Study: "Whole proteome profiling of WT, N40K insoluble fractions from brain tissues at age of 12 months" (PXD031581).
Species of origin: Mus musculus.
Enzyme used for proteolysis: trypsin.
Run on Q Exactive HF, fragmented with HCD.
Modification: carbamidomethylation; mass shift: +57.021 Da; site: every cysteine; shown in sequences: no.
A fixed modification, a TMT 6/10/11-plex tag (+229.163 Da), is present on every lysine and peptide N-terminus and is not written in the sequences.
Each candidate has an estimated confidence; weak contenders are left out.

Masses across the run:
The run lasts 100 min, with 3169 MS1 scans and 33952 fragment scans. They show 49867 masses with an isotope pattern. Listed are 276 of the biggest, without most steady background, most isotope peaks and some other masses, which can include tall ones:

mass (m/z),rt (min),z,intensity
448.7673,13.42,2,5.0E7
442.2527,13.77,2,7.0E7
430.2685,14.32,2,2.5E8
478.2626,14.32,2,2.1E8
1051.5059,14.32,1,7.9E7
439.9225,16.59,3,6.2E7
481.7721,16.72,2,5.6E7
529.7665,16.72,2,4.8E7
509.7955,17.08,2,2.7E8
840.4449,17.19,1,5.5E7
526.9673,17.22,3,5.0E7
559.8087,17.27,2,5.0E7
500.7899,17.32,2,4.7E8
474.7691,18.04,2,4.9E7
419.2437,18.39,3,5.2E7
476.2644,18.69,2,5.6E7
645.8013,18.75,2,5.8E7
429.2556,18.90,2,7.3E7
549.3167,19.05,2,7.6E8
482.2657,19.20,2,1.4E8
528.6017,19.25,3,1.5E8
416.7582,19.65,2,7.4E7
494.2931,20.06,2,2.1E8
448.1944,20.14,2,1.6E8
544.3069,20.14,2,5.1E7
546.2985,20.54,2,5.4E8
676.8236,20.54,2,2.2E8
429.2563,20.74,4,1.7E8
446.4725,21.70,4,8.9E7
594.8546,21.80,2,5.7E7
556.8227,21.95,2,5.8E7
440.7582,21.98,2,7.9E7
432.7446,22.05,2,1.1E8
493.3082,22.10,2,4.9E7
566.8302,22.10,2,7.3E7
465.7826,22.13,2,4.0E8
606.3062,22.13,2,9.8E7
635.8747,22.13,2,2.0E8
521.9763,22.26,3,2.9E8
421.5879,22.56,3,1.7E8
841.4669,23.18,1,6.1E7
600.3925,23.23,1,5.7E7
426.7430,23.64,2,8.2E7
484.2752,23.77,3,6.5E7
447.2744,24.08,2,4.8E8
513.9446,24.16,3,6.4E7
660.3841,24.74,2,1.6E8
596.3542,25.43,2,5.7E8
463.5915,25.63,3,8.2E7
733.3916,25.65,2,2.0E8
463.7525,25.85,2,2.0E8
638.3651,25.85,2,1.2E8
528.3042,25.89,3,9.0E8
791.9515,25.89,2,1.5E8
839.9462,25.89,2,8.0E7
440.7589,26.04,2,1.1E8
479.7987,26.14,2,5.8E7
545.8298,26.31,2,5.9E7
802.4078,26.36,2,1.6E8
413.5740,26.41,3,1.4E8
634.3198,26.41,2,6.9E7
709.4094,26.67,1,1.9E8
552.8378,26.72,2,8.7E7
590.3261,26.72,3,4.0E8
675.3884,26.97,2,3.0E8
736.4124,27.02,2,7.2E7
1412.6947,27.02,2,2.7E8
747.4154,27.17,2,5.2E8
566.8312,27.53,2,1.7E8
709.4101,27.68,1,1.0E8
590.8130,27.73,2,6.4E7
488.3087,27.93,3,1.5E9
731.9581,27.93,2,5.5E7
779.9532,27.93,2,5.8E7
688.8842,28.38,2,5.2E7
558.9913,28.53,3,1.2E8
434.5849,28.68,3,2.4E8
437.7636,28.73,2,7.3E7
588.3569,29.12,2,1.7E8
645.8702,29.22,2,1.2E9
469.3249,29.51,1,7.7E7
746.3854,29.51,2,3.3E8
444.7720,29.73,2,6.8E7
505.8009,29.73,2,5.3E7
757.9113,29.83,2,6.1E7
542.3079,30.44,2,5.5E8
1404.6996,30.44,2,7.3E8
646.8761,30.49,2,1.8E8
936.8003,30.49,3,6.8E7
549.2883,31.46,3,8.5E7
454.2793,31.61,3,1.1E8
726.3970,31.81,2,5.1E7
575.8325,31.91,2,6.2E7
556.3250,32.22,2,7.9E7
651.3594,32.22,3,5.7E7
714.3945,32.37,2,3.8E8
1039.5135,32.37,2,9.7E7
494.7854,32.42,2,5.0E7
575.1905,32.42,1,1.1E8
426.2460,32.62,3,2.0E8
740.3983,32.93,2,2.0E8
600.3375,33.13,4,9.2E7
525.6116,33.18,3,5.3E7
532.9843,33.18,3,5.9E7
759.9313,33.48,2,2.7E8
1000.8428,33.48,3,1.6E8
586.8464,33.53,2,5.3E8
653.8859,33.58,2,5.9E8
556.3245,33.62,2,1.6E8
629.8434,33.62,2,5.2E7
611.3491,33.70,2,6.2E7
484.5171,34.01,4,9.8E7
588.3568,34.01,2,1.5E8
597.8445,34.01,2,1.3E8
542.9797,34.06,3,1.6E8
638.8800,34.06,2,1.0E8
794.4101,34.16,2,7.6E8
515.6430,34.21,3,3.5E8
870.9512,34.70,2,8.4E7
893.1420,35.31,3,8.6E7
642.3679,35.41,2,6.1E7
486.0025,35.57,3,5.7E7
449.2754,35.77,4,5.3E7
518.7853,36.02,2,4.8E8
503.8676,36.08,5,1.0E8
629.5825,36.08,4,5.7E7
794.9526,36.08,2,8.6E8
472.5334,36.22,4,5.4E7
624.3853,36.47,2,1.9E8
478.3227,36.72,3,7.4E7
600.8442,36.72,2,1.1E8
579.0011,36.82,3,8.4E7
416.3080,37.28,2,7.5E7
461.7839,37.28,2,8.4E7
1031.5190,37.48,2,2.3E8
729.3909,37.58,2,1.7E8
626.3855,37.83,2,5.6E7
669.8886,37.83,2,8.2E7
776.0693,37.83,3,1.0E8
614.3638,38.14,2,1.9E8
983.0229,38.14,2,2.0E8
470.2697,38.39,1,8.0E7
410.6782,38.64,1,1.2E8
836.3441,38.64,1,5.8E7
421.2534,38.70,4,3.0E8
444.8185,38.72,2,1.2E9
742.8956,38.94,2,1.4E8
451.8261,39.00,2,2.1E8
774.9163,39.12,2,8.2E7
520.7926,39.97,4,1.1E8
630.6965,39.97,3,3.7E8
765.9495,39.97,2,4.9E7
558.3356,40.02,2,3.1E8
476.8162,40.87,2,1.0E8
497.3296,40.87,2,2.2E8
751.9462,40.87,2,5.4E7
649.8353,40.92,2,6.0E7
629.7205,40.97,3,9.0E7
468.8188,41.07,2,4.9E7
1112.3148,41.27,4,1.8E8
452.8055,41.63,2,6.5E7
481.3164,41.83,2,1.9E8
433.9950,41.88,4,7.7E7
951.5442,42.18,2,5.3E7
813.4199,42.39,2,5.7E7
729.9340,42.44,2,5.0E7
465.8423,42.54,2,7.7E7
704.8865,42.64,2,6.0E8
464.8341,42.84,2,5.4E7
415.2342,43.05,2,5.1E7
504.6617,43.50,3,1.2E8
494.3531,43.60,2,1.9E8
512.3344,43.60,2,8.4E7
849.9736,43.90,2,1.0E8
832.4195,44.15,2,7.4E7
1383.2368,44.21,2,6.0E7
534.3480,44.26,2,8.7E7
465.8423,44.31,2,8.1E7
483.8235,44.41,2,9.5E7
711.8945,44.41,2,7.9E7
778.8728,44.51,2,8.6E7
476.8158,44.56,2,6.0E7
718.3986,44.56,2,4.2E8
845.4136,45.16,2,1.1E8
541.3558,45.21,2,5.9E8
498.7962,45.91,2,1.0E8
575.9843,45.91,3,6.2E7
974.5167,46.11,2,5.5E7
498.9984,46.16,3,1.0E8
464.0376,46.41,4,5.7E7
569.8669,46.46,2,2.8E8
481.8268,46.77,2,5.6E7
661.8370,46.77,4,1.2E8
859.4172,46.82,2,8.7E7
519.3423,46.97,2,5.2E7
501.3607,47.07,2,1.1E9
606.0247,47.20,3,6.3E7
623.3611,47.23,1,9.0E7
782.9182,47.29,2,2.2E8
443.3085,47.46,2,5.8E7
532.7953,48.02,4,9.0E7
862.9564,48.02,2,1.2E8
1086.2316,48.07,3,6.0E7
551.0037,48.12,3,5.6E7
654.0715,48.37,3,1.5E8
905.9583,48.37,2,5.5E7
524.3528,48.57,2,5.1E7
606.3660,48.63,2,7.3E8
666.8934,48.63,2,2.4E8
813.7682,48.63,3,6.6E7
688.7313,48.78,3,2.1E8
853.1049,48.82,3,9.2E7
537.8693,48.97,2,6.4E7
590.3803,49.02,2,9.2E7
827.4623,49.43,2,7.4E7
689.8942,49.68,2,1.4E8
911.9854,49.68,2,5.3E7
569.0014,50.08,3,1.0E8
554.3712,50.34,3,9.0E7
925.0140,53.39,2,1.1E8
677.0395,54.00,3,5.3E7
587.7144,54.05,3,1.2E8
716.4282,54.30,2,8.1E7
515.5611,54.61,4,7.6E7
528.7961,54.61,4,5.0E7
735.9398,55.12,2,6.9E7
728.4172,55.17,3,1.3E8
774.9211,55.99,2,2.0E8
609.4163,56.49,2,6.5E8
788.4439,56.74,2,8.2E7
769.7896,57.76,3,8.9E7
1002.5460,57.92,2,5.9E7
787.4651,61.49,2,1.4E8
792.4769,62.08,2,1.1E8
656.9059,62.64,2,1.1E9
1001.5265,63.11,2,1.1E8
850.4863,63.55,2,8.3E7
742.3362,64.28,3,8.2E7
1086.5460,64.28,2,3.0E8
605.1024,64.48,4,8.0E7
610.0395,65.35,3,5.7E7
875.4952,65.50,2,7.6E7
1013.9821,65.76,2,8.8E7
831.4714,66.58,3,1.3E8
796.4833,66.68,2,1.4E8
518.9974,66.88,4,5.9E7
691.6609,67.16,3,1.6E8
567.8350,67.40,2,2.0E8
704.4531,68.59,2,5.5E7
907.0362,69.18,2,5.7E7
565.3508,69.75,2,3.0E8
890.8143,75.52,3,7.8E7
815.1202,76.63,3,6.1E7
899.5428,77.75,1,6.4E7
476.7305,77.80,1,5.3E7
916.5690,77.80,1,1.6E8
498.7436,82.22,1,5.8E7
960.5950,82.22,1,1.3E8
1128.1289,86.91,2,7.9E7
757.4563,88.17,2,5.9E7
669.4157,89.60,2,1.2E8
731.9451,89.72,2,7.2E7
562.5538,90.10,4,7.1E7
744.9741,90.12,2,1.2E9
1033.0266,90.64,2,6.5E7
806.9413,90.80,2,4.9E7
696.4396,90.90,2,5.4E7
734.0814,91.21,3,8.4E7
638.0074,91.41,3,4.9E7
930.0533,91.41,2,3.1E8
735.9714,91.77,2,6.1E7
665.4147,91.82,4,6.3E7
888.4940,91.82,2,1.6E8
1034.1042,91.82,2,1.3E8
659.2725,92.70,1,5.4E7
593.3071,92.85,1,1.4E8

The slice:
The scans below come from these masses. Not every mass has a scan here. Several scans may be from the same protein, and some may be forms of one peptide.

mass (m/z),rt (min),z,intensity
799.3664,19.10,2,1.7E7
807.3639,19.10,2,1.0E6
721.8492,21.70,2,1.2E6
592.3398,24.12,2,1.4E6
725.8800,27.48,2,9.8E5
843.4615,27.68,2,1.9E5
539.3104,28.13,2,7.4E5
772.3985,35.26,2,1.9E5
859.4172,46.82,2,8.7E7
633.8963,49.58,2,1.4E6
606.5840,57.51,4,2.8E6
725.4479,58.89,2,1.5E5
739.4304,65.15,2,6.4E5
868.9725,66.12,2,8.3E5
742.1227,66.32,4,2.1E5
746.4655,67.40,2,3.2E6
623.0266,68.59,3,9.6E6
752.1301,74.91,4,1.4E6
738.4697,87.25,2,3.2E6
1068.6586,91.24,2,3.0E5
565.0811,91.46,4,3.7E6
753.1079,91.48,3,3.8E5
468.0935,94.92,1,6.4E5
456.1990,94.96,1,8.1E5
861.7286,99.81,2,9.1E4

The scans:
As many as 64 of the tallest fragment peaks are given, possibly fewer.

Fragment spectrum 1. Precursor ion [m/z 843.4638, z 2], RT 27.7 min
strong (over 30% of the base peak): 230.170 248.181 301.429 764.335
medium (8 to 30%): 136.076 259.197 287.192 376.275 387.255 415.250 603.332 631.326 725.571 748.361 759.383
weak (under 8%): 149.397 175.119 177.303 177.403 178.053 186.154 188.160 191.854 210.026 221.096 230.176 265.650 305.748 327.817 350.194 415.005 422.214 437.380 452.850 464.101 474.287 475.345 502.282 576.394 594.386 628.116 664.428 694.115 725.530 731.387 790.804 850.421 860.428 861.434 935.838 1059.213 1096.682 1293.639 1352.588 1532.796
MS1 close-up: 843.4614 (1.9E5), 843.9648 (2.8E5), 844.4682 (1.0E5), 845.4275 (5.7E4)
Putative peptide: GQSEQTYSTVK - high
Annotated peaks: 136.076 Y immonium | 230.170 intact tag | 259.197 a1 | 287.192 b1 | 376.275 y1 | 387.255 a2 | 415.250 b2 | 474.287 a3 | 475.345 y2 | 502.282 b3 | 576.394 y3 | 603.332 a4 | 631.326 b4 | 731.387 a5 | 759.383 b5 | 860.428 b6

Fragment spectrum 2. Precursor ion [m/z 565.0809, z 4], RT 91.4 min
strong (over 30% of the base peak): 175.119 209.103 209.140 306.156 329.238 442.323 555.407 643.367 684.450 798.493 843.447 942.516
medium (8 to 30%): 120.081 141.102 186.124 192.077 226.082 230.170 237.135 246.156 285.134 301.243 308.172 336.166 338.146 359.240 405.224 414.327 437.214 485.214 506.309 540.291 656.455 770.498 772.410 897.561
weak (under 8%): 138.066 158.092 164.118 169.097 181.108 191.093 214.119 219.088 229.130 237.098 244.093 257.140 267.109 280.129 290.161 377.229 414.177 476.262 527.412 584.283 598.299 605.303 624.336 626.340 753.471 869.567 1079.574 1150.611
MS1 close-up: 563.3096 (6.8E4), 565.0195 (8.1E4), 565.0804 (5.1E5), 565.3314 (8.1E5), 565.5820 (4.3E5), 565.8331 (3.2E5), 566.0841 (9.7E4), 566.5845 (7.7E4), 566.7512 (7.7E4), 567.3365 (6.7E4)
Putative peptide: VLLENVLPAHVAEHFLAR - high
Annotated peaks: 120.081 F immonium | 141.102 int. PA-28 | 158.092 y1-17 | 169.097 int. PA | 175.119 y1 | 181.108 int. AH-28 | 186.124 int. NV-28 | 209.103 int. AH | 209.140 int. HV-28 | 214.119 int. NV | 226.082 int. EN-18 | 229.130 y2-17 | 230.170 intact tag | 237.135 int. HV | 244.093 int. EN | 246.156 y2 | 257.140 int. HF-28 | 267.109 int. EH | 285.134 int. HF | 301.243 a1 | 306.156 int. PAH | 308.172 int. AHV | 329.238 b1 | 338.146 int. AEH | 359.240 y3 | 405.224 int. PAHV | 414.177 int. EHF | 414.327 a2 | 437.214 int. HVAE | 442.323 b2 | 476.262 int. PAHVA | 485.214 int. AEHF | 506.309 y4 | 527.412 a3 | 540.291 y9^2 | 555.407 b3 | 605.303 int. PAHVAE | 624.336 y11^2 | 626.340 y5-17 | 643.367 y5 | 656.455 a4 | 684.450 b4 | 770.498 a5 | 772.410 y6 | 798.493 b5 | 843.447 y7 | 869.567 a6 | 897.561 b6 | 942.516 y8 | 1079.574 y9 | 1150.611 y10

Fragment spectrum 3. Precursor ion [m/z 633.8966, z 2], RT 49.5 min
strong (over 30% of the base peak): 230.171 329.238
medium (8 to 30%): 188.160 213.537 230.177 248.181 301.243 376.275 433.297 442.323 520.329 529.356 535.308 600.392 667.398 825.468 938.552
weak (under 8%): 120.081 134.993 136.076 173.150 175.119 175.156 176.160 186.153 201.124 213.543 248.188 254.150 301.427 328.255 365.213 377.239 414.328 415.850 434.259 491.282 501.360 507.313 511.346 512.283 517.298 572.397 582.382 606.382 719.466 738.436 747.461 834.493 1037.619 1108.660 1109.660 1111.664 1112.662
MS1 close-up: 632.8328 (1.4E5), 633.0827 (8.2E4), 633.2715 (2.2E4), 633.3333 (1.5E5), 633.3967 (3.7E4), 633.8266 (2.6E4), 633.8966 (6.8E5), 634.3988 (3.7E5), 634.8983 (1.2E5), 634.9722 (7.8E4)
Putative peptide: VISAFSGK - high
Annotated peaks: 120.081 F immonium | 201.124 int. IS | 230.171 intact tag | 301.243 a1 | 329.238 b1 | 376.275 y1 | 414.328 a2 | 433.297 y2 | 442.323 b2 | 501.360 a3 | 511.346 b3-18 | 520.329 y3 | 529.356 b3 | 572.397 a4 | 582.382 b4-18 | 600.392 b4 | 667.398 y4 | 719.466 a5 | 738.436 y5 | 747.461 b5 | 825.468 y6 | 834.493 b6 | 938.552 y7

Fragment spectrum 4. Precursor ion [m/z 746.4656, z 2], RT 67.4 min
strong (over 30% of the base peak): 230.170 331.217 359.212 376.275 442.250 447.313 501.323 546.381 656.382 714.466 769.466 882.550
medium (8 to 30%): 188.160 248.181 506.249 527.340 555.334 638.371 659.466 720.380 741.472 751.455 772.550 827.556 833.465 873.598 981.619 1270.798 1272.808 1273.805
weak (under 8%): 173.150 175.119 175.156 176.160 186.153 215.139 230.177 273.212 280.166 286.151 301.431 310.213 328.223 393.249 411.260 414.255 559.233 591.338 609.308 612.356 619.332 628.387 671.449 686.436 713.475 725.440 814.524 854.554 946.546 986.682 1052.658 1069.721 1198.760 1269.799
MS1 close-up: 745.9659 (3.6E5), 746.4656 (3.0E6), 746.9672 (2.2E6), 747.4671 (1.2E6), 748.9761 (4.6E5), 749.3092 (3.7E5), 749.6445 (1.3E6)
Putative peptide: EM[+15.9949]ITLLVAK - high
Annotated peaks: 230.170 intact tag | 310.213 int. ITL-18 | 328.223 int. ITL | 331.217 a1 | 359.212 b1 | 376.275 y1 | 442.250 b2-64 | 447.313 y2 | 506.249 b2 | 546.381 y3 | 555.334 b3-64 | 591.338 a3 | 619.332 b3 | 656.382 b4-64 | 659.466 y4 | 714.466 precursor-64^2 | 720.380 b4 | 769.466 b5-64 | 772.550 y5 | 833.465 b5 | 873.598 y6 | 882.550 b6-64 | 946.546 b6 | 981.619 b7-64 | 986.682 y7 | 1052.658 b8-64 | 1069.721 y8-64

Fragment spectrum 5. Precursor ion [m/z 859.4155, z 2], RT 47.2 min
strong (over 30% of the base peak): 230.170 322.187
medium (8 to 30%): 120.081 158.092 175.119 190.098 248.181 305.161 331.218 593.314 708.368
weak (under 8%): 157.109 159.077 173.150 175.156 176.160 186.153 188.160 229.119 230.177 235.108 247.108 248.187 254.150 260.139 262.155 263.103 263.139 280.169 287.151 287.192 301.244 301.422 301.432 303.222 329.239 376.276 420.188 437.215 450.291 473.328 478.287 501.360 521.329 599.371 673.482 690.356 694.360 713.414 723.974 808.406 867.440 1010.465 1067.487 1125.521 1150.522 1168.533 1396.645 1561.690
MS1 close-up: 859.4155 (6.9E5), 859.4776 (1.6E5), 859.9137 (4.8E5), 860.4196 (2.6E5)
Putative peptide: TFDTNSDGTIDFR - high
Annotated peaks: 120.081 F immonium | 157.109 y1-18 | 158.092 y1-17 | 159.077 int. GT | 175.119 y1 | 229.119 int. ID | 230.170 intact tag | 235.108 int. FD-28 | 263.103 int. FD | 303.222 a1 | 305.161 y2-17 | 322.187 y2 | 331.218 b1 | 420.188 y3-17 | 437.215 y3 | 450.291 a2 | 478.287 b2 | 593.314 b3 | 690.356 y6-18 | 694.360 b4 | 708.368 y6 | 808.406 b5 | 1010.465 b7 | 1067.487 b8 | 1125.521 y10 | 1150.522 b9-18 | 1168.533 b9 | 1396.645 b11

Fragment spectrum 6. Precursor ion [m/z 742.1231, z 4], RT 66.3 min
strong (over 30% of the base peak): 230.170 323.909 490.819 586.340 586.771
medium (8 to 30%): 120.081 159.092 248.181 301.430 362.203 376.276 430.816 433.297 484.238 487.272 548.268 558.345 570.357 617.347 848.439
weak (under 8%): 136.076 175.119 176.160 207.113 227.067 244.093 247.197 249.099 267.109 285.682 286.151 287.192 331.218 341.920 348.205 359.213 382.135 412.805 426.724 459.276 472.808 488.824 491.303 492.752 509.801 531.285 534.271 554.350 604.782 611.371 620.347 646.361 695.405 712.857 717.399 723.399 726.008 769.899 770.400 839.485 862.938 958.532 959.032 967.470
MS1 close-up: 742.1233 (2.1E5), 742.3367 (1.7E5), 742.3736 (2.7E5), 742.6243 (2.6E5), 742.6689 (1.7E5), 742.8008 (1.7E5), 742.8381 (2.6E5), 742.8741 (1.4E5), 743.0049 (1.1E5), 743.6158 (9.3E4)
Putative peptide: EQVHEDQFWLSFEGRPMEDK - high
Annotated peaks: 120.081 F immonium | 159.092 W immonium | 230.170 intact tag | 331.218 a1 | 359.213 b1 | 362.203 b4^2 | 376.276 y1 | 382.135 int. HED | 426.724 b5^2 | 459.276 a2 | 484.238 b6^2 | 487.272 b2 | 491.303 y2 | 531.285 y7^2 | 534.271 int. FWLS | 548.268 b7^2 | 558.345 a3 | 586.340 b3 | 620.347 y3 | 695.405 a4 | 712.857 y10^2 | 723.399 b4 | 848.439 y5 | 967.470 b6

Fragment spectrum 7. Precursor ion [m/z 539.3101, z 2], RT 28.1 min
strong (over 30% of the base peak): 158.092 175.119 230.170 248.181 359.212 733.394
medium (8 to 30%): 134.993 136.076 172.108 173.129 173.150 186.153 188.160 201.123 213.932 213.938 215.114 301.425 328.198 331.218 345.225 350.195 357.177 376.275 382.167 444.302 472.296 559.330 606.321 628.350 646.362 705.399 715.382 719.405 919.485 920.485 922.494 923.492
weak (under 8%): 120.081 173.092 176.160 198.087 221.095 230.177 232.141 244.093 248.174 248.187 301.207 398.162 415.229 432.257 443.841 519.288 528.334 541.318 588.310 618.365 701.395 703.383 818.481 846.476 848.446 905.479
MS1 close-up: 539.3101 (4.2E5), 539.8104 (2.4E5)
Putative peptide: EISSSLGR - high
Annotated peaks: 158.092 y1-17 | 173.129 int. IS-28 | 175.119 y1 | 201.123 int. IS | 215.114 y2-17 | 230.170 intact tag | 232.141 y2 | 328.198 y3-17 | 331.218 a1 | 345.225 y3 | 359.212 b1 | 415.229 y4-17 | 432.257 y4 | 444.302 a2 | 472.296 b2 | 519.288 y5 | 541.318 b3-18 | 559.330 b3 | 588.310 y6-18 | 606.321 y6 | 618.365 a4 | 628.350 b4-18 | 646.362 b4 | 701.395 y7-18 | 705.399 a5 | 715.382 b5-18 | 719.405 y7 | 733.394 b5 | 818.481 a6 | 846.476 b6

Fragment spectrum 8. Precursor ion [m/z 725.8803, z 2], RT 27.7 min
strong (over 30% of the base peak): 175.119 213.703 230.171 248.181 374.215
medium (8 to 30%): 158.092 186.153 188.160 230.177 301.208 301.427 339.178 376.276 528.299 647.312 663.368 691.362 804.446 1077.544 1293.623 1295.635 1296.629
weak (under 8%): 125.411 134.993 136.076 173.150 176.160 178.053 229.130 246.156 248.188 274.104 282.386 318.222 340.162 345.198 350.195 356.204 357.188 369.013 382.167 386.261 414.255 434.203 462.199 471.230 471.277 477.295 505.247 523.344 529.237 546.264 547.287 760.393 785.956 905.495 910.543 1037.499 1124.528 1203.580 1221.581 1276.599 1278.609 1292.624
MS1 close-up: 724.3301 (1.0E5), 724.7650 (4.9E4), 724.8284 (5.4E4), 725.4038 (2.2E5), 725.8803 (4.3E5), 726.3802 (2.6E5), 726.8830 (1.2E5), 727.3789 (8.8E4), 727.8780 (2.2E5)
Putative peptide: PSGGYITGDQAR - high
Annotated peaks: 136.076 Y immonium | 158.092 y1-17 | 175.119 y1 | 229.130 y2-17 | 230.171 intact tag | 246.156 y2 | 274.104 int. TGD | 356.204 y3-18 | 357.188 y3-17 | 374.215 y3 | 386.261 a2 | 414.255 b2 | 471.230 y4-18 | 471.277 b3 | 528.299 b4 | 529.237 y5-17 | 546.264 y5 | 647.312 y6 | 663.368 a5 | 691.362 b5 | 760.393 y7 | 804.446 b6 | 905.495 b7 | 1037.499 y10 | 1077.544 b9 | 1124.528 y11

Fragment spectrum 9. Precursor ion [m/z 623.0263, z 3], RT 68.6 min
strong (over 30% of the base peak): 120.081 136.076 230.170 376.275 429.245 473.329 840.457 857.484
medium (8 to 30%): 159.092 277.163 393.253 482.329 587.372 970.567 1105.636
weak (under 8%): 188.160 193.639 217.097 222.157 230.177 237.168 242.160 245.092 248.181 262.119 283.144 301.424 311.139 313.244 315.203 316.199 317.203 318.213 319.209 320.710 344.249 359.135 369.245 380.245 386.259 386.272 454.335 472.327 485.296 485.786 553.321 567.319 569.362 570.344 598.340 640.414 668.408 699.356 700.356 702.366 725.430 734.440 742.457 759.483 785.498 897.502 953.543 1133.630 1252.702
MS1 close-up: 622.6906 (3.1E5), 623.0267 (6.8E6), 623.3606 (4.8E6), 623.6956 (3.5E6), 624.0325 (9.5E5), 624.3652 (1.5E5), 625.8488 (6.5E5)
Putative peptide: RLWGDIYFNPK - high
Annotated peaks: 120.081 F immonium | 136.076 Y immonium | 159.092 W immonium | 193.639 b1^2 | 230.170 intact tag | 237.168 y2^2 | 262.119 int. FN | 283.144 int. YF-28 | 311.139 int. YF | 359.135 int. WGD | 376.275 y1 | 386.272 b1 | 429.245 b5^2 | 473.329 y2 | 482.329 b2-17 | 485.786 b6^2 | 567.319 b7^2 | 569.362 y3-18 | 570.344 y3-17 | 587.372 y3 | 668.408 b3-17 | 725.430 b4-17 | 734.440 y4 | 742.457 b4 | 840.457 b5-17 | 857.484 b5 | 897.502 y5 | 953.543 b6-17 | 970.567 b6 | 1105.636 a7 | 1133.630 b7

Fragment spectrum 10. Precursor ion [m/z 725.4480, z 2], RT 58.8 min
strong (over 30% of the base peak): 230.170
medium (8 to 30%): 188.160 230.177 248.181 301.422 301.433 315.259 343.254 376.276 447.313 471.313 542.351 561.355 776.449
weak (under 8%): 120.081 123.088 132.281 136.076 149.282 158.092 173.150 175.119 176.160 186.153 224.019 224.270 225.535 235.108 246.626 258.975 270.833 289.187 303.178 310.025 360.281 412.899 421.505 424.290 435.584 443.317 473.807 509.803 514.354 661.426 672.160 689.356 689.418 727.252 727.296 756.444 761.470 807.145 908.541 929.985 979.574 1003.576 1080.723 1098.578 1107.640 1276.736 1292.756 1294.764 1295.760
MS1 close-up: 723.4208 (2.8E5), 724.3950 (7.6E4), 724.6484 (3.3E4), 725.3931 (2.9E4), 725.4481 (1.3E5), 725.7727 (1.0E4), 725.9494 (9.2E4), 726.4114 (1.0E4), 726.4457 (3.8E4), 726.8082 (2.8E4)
Putative peptide: IQAFSLNAK - high
Annotated peaks: 120.081 F immonium | 230.170 intact tag | 235.108 int. FS | 315.259 a1 | 343.254 b1 | 376.276 y1 | 443.317 a2 | 447.313 y2 | 471.313 b2 | 514.354 a3 | 542.351 b3 | 561.355 y3 | 661.426 a4 | 689.418 b4 | 761.470 y5 | 776.449 b5 | 908.541 y6 | 979.574 y7 | 1003.576 b7 | 1107.640 y8

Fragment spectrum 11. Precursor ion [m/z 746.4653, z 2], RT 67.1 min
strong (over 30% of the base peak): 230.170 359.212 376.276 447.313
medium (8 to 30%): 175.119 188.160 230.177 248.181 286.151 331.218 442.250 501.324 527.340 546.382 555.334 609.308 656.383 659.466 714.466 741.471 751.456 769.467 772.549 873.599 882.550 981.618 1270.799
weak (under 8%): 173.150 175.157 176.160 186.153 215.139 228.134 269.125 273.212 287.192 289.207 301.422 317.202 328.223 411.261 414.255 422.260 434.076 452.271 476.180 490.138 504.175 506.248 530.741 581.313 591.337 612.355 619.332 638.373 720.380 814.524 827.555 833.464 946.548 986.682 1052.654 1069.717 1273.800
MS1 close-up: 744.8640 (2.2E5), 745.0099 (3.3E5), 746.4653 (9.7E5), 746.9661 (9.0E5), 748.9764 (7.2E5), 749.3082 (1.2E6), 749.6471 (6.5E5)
The same precursor as scan 4 and at about the same time. Shared peaks include scan 4's b6, y1, y2, y3, y4, y5, y6 and y7.
Putative peptide: EM[+15.9949]ITLLVAK - high
Annotated peaks: 230.170 intact tag | 328.223 int. ITL | 331.218 a1 | 359.212 b1 | 376.276 y1 | 442.250 b2-64 | 447.313 y2 | 506.248 b2 | 546.382 y3 | 555.334 b3-64 | 591.337 a3 | 619.332 b3 | 656.383 b4-64 | 659.466 y4 | 714.466 precursor-64^2 | 720.380 b4 | 769.467 b5-64 | 772.549 y5 | 833.464 b5 | 873.599 y6 | 882.550 b6-64 | 946.548 b6 | 981.618 b7-64 | 986.682 y7 | 1052.654 b8-64 | 1069.717 y8-64

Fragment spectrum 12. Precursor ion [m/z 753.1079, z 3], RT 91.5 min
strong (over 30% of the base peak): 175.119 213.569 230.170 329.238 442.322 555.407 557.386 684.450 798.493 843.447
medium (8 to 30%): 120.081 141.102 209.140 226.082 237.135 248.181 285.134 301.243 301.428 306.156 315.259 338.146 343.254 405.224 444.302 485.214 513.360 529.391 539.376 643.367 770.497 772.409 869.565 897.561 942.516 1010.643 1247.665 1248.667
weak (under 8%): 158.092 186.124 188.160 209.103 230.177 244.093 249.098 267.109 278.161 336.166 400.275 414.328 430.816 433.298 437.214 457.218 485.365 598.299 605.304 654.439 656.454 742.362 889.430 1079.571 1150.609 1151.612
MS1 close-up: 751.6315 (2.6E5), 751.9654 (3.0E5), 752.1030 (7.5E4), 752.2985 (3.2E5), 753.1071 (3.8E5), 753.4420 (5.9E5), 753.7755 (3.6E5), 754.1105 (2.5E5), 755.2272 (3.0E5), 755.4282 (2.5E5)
Same neutral mass as scan 2, at another charge and at about the same time. Shared peaks include that scan's b6, y1, y5, y6, y7, y8, y9 and y10.
Putative peptide: VLLENVLPAHVAEHFLAR - high
Annotated peaks: 120.081 F immonium | 158.092 y1-17 | 175.119 y1 | 209.103 int. AH | 209.140 int. HV-28 | 226.082 int. EN-18 | 230.170 intact tag | 237.135 int. HV | 244.093 int. EN | 249.098 int. EH-18 | 267.109 int. EH | 285.134 int. HF | 301.243 a1 | 306.156 int. PAH | 329.238 b1 | 338.146 int. AEH | 405.224 int. PAHV | 414.328 a2 | 437.214 int. HVAE | 442.322 b2 | 485.214 int. AEHF | 555.407 b3 | 605.304 int. PAHVAE | 643.367 y5 | 656.454 a4 | 684.450 b4 | 770.497 a5 | 772.409 y6 | 798.493 b5 | 843.447 y7 | 869.565 a6 | 897.561 b6 | 942.516 y8 | 1010.643 b7 | 1079.571 y9 | 1150.609 y10 | 1247.665 y11 | 1248.667 y11 M+1

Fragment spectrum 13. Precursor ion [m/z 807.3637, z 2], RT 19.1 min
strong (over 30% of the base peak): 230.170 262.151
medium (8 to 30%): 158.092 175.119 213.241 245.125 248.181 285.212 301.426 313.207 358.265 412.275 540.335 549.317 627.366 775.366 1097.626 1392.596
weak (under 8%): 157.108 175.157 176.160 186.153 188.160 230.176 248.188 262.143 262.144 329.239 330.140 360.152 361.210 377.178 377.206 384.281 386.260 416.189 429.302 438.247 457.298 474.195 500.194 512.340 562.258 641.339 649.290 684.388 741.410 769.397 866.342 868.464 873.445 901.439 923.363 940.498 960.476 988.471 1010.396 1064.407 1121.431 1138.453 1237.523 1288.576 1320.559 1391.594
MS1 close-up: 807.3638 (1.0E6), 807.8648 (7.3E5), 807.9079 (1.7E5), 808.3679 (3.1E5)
Putative peptide: M[+15.9949]VQSGGCSANDSR - high
Annotated peaks: 157.108 y1-18 | 158.092 y1-17 | 175.119 y1 | 230.170 intact tag | 245.125 y2-17 | 262.151 y2 | 330.140 int. QSGG | 360.152 y3-17 | 377.178 y3 | 377.206 b1 | 412.275 b2-64 | 474.195 y4-17 | 540.335 b3-64 | 562.258 y5 | 627.366 b4-64 | 649.290 y6 | 684.388 b5-64 | 741.410 b6-64 | 775.366 precursor-64^2 | 866.342 y8 | 901.439 b7-64 | 923.363 y9 | 988.471 b8-64 | 1010.396 y10 | 1121.431 y11-17 | 1138.453 y11 | 1237.523 y12 | 1288.576 b11-64

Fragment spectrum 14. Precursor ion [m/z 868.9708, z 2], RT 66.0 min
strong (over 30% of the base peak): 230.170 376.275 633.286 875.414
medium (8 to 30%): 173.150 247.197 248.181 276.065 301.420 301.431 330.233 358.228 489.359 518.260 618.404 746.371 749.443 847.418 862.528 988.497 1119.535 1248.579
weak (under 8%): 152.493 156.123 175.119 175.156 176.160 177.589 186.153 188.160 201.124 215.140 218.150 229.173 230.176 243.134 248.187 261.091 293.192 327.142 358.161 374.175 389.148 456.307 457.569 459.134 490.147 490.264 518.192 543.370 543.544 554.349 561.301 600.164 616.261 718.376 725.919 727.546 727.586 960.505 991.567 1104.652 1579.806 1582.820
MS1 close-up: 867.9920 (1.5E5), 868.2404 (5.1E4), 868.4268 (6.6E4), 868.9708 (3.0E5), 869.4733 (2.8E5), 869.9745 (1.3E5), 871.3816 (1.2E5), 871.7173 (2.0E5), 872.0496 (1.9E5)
Putative peptide: QCDLEIMEIK - high
Annotated peaks: 215.140 int. LE-28 | 230.170 intact tag | 243.134 int. LE | 261.091 int. ME | 276.065 int. CD | 330.233 a1 | 358.161 int. DLE | 358.228 b1 | 374.175 int. EIM | 376.275 y1 | 389.148 int. CDL | 489.359 y2 | 490.264 a2 | 518.192 int. CDLE | 518.260 b2 | 616.261 b3-17 | 618.404 y3 | 633.286 b3 | 718.376 a4 | 746.371 b4 | 749.443 y4 | 847.418 a5 | 862.528 y5 | 875.414 b5 | 960.505 a6 | 988.497 b6 | 991.567 y6 | 1104.652 y7 | 1119.535 b7 | 1248.579 b8

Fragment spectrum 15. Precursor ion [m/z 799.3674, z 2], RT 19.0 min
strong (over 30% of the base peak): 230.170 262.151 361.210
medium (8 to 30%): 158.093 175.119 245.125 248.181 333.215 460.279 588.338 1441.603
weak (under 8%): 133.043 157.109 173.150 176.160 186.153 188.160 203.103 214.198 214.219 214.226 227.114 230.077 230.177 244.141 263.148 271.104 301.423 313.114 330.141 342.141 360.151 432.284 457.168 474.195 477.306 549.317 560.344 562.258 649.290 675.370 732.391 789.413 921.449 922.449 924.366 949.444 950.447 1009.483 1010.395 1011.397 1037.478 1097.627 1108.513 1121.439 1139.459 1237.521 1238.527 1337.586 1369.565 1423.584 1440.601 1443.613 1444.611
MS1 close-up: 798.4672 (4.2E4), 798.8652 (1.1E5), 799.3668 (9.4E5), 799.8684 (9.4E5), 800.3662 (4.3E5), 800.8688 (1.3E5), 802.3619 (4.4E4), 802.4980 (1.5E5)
Compared with scan 13, the neutral mass is about 15.99 Da lighter. The peaks in common include that scan's y1, y2, y5, y6, y10 and y12. Shifted by that mass: scan 13's b1 to 361.210.
Putative peptide: MVQSGGCSANDSR - high
Annotated peaks: 133.043 C(cam) immonium | 157.109 y1-18 | 158.093 y1-17 | 175.119 y1 | 230.077 int. ND | 230.170 intact tag | 244.141 y2-18 | 245.125 y2-17 | 262.151 y2 | 330.141 int. QSGG | 333.215 a1 | 360.151 y3-17 | 361.210 b1 | 432.284 a2 | 460.279 b2 | 474.195 y4-17 | 560.344 a3 | 562.258 y5 | 588.338 b3 | 649.290 y6 | 675.370 b4 | 732.391 b5 | 789.413 b6 | 921.449 a7 | 922.449 a7 M+1 | 949.444 b7 | 1010.395 y10 | 1237.521 y12

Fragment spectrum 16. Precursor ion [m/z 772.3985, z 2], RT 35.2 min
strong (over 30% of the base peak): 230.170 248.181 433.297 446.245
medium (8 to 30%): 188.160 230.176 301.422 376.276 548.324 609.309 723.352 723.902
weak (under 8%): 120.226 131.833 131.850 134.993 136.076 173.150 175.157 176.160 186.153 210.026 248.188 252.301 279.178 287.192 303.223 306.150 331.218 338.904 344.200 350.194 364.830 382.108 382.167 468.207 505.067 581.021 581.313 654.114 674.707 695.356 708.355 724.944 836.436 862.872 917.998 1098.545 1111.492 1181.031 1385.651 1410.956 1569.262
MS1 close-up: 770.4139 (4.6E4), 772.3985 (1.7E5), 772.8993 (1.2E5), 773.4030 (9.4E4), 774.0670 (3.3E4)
Putative peptide: TDYNLCN[+0.9840]GK - high
Annotated peaks: 136.076 Y immonium | 230.170 intact tag | 303.223 a1 | 331.218 b1 | 376.276 y1 | 433.297 y2 | 446.245 b2 | 548.324 y3 | 581.313 a3 | 609.309 b3 | 695.356 a4 | 708.355 y4 | 723.352 b4 | 836.436 b5 | 1098.545 y7 | 1111.492 b7

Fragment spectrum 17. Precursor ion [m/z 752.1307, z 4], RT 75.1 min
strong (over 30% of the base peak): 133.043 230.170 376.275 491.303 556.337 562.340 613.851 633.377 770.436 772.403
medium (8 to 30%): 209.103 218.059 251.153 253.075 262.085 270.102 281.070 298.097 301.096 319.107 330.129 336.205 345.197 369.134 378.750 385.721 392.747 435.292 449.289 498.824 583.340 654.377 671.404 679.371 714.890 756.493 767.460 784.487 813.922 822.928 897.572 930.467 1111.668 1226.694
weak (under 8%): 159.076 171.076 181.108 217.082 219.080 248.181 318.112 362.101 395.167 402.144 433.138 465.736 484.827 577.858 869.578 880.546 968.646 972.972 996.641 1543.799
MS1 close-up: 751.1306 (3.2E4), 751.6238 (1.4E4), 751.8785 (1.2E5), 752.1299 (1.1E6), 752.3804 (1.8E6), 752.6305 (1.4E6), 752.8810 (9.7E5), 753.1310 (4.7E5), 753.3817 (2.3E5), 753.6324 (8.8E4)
Putative peptide: DRVAILVDDMADTCGTICHAADK - high
Annotated peaks: 133.043 C(cam) immonium | 159.076 int. GT | 181.108 int. HA-28 | 209.103 int. HA | 217.082 int. DT | 218.059 int. CG | 230.170 intact tag | 251.153 b2^2 | 262.085 int. TC | 270.102 int. CH-28 | 298.097 int. CH | 301.096 int. TCG-18 | 318.112 int. DMA | 319.107 int. TCG | 330.129 int. VDD | 336.205 b4^2 | 345.197 b1 | 362.101 int. DDM | 369.134 int. CHA | 376.275 y1 | 385.721 y5^2 | 392.747 b5^2 | 395.167 int. HAAD | 433.138 int. DDMA | 449.289 b6^2 | 465.736 y6^2 | 491.303 y2 | 498.824 b7^2 | 556.337 b8^2 | 562.340 y3 | 583.340 b3-17 | 613.851 b9^2 | 633.377 y4 | 654.377 b4-17 | 671.404 b4 | 679.371 b10^2 | 714.890 b11^2 | 756.493 a5 | 767.460 b5-17 | 770.436 y5 | 772.403 b12^2 | 784.487 b5 | 813.922 b13-18^2 | 822.928 b13^2 | 869.578 a6 | 880.546 b6-17 | 897.572 b6 | 930.467 y6 | 968.646 a7 | 972.972 b16-18^2 | 996.641 b7 | 1111.668 b8 | 1226.694 b9 | 1543.799 b12

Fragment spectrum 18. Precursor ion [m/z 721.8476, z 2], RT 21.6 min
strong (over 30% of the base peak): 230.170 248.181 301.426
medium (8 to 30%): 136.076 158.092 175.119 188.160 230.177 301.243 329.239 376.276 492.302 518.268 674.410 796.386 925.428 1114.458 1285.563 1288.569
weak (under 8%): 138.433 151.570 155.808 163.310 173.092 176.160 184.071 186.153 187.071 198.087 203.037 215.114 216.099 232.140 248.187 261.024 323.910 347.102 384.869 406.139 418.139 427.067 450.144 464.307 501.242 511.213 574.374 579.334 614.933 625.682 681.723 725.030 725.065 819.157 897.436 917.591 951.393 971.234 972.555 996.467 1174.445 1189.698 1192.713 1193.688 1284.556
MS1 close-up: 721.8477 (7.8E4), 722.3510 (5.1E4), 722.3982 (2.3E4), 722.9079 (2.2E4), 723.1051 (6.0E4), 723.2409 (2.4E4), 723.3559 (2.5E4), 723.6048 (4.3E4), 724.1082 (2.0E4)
Putative peptide: VYSCGEATNGR - high
Annotated peaks: 136.076 Y immonium | 158.092 y1-17 | 175.119 y1 | 215.114 y2-17 | 230.170 intact tag | 232.140 y2 | 301.243 a1 | 329.239 b1 | 347.102 int. CGE | 418.139 int. CGEA | 464.307 a2 | 492.302 b2 | 501.242 y5-17 | 518.268 y5 | 579.334 b3 | 796.386 b5 | 897.436 a6 | 925.428 b6 | 951.393 y9 | 996.467 b7 | 1114.458 y10

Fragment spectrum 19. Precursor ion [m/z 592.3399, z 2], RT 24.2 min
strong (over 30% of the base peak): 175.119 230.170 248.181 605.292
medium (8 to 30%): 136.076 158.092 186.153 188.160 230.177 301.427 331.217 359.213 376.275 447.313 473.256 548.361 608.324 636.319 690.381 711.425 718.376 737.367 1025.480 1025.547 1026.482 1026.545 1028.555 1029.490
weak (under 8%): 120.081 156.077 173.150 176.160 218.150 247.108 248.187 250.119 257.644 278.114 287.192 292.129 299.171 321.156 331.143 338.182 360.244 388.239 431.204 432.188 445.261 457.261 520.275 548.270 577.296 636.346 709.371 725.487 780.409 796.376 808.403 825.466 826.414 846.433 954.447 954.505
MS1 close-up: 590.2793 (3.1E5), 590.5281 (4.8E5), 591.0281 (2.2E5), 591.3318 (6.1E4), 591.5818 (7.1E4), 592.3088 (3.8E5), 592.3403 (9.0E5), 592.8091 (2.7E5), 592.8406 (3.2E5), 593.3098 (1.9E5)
Putative peptide: unassigned
Seems to contain ions of: GTCGIQYR, charge 2, m/z 592.31; its peaks: 175.119 y1 | 338.182 y2 | 388.239 b2 | 548.270 b3 | 605.292 b4 | 636.346 y5 | 718.376 b5 | 796.376 y6 | 846.433 b6

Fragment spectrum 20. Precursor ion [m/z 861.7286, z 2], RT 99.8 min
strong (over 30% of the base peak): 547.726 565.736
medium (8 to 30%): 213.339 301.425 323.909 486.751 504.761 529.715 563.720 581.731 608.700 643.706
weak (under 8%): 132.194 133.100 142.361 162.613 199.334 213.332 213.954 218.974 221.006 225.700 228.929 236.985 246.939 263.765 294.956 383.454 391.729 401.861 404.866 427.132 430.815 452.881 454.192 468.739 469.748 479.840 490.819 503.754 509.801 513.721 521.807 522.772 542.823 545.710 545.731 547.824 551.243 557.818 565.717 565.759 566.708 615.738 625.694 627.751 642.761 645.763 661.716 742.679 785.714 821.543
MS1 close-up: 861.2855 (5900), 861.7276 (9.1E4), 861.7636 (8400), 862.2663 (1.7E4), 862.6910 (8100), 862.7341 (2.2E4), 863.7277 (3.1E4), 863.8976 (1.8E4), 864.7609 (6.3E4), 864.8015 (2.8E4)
Putative peptide: no peptide assigned

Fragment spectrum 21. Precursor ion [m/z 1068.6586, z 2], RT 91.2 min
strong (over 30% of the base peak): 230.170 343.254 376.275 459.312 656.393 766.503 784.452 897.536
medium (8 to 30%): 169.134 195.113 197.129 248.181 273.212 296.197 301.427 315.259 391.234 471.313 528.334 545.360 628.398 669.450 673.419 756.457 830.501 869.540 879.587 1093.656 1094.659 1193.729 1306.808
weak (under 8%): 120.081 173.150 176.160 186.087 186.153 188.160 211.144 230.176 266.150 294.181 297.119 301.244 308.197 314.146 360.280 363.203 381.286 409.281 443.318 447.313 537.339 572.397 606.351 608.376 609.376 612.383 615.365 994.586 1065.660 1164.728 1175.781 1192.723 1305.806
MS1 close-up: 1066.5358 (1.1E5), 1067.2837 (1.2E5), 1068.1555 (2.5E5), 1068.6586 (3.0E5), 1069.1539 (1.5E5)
Putative peptide: LQGQQLPVVLPPIM[+15.9949]K isolated at M+1 - medium; alternatively LQGQQLPVVLP[+15.9949]PIMK isolated at M+1 - very low; alternatively LQGQQLPVVLPP[+15.9949]IMK isolated at M+1 - very low
Annotated peaks (first sequence): 230.170 intact tag | 296.197 int. PVV | 308.197 int. LPP | 314.146 int. QGQ | 315.259 a1 | 343.254 b1 | 376.275 y1 | 409.281 int. LPVV | 443.318 a2 | 459.312 y2-64 | 471.313 b2 | 528.334 b3 | 572.397 y3-64 | 628.398 a4 | 656.393 b4 | 669.450 y4-64 | 756.457 a5 | 766.503 y5-64 | 784.452 b5 | 830.501 y5 | 869.540 a6 | 879.587 y6-64 | 897.536 b6 | 994.586 b7 | 1065.660 a8 | 1093.656 b8 | 1094.659 b8 M+1 | 1164.728 a9 | 1192.723 b9 | 1193.729 b9 M+1 | 1305.806 b10 | 1306.808 b10 M+1

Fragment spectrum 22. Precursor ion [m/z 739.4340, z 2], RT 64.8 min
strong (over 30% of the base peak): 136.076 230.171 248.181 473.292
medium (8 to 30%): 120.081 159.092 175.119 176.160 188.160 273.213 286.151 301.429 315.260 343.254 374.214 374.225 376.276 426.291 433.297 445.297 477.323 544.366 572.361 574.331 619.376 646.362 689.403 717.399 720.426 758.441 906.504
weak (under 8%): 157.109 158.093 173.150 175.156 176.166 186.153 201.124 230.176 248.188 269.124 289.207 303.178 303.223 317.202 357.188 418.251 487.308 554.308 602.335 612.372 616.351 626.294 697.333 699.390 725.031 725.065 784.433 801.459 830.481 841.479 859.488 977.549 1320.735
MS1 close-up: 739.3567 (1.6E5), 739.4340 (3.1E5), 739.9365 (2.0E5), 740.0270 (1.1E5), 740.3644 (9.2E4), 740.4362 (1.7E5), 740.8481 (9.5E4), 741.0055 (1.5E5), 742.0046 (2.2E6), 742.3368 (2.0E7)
Putative peptide: SGVVWTWGK - high
Annotated peaks: 159.092 W immonium | 230.171 intact tag | 289.207 a1 | 317.202 b1 | 374.225 b2 | 376.276 y1 | 433.297 y2 | 445.297 a3 | 473.292 b3 | 544.366 a4 | 572.361 b4 | 619.376 y3 | 720.426 y4 | 758.441 b5 | 841.479 b6-18 | 859.488 b6 | 906.504 y5

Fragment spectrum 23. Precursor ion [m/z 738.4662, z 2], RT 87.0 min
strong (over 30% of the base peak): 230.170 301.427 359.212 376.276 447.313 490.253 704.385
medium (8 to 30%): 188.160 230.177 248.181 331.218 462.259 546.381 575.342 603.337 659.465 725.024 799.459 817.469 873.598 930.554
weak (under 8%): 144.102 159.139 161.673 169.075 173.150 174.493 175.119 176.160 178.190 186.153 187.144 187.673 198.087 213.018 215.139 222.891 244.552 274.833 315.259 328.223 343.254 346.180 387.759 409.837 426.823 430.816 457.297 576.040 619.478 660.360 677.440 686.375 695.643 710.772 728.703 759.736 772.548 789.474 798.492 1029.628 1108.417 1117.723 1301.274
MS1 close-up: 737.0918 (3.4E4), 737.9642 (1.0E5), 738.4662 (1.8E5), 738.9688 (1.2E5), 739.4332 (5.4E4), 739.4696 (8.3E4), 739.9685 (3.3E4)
Against scan 11, the neutral mass is about 16.00 Da lighter. Recurring here: that scan's b1, y1, y2, y3, y4, y5 and y6. Shifted by that mass: that scan's b2 to 490.253, b3 to 603.337, b4 to 704.385, b5 to 817.469, b6 to 930.554.
Putative peptide: EMITLLVAK - high
Annotated peaks: 187.144 int. IT-28 | 215.139 int. IT | 230.170 intact tag | 328.223 int. ITL | 331.218 a1 | 346.180 int. MIT | 359.212 b1 | 376.276 y1 | 447.313 y2 | 462.259 a2 | 490.253 b2 | 546.381 y3 | 575.342 a3 | 603.337 b3 | 659.465 y4 | 686.375 b4-18 | 704.385 b4 | 772.548 y5 | 789.474 a5 | 799.459 b5-18 | 817.469 b5 | 873.598 y6 | 930.554 b6 | 1029.628 b7 | 1117.723 y8

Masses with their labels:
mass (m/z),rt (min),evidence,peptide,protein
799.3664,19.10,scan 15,MVQSGGCSANDSR,Cadps
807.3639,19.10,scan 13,M[+15.9949]VQSGGCSANDSR,Cadps
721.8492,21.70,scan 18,VYSCGEATNGR,Herc2
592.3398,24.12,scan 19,not assigned,-
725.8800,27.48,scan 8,PSGGYITGDQAR,Itsn2
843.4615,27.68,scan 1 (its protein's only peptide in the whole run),GQSEQTYSTVK,Epha10 (rests on one peptide)
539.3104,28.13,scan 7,EISSSLGR,Akap6
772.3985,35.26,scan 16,TDYNLCN[+0.9840]GK,Cadps
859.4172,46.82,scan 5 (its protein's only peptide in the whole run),TFDTNSDGTIDFR,Hpca (or a close relative) (rests on one peptide)
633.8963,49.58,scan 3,VISAFSGK,Herc2
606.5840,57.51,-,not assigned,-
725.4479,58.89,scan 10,IQAFSLNAK,Akap6
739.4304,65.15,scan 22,SGVVWTWGK,Herc2
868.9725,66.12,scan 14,QCDLEIMEIK,Itsn2
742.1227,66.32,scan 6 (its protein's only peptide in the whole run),EQVHEDQFWLSFEGRPMEDK,Isg15 (rests on one peptide)
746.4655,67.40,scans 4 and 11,EM[+15.9949]ITLLVAK,Cadps
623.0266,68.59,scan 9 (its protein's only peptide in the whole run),RLWGDIYFNPK,Eftud2 (rests on one peptide)
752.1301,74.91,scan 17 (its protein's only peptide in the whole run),DRVAILVDDMADTCGTICHAADK,Prps1 (or a close relative) (rests on one peptide)
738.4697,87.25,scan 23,EMITLLVAK,Cadps
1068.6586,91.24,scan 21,LQGQQLPVVLPPIM[+15.9949]K isolated at M+1 (site uncertain),Itsn2
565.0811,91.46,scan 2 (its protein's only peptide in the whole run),VLLENVLPAHVAEHFLAR,Adcy2 (rests on one peptide)
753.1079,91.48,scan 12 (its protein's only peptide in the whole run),VLLENVLPAHVAEHFLAR,Adcy2 (rests on one peptide)
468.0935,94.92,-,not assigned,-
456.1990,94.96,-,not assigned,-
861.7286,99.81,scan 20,not assigned,-

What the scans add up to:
- Scans 3, 18 and 22: 3 peptides of E3 ubiquitin-protein ligase HERC2 (Herc2, Q4U2R1). These scans cover residues 541-548, 3014-3024 and 3224-3232 of its 4836 residues.
- Scans 4, 11, 13, 15, 16 and 23: 3 peptides of Calcium-dependent secretion activator 1 (Cadps, Q80TJ1). These scans cover residues 194-206, 962-970 and 1178-1186 of its 1355 residues.
- Scans 7 and 10: 2 peptides of A-kinase anchor protein 6 (Akap6, Q2VEB4). These scans cover residues 476-483 and 2266-2274 of its 2308 residues.
- Scans 8, 14 and 21: 3 peptides of Intersectin-2 (Itsn2, Q9Z0R6). These scans cover residues 35-46, 90-104 and 530-539 of its 1659 residues.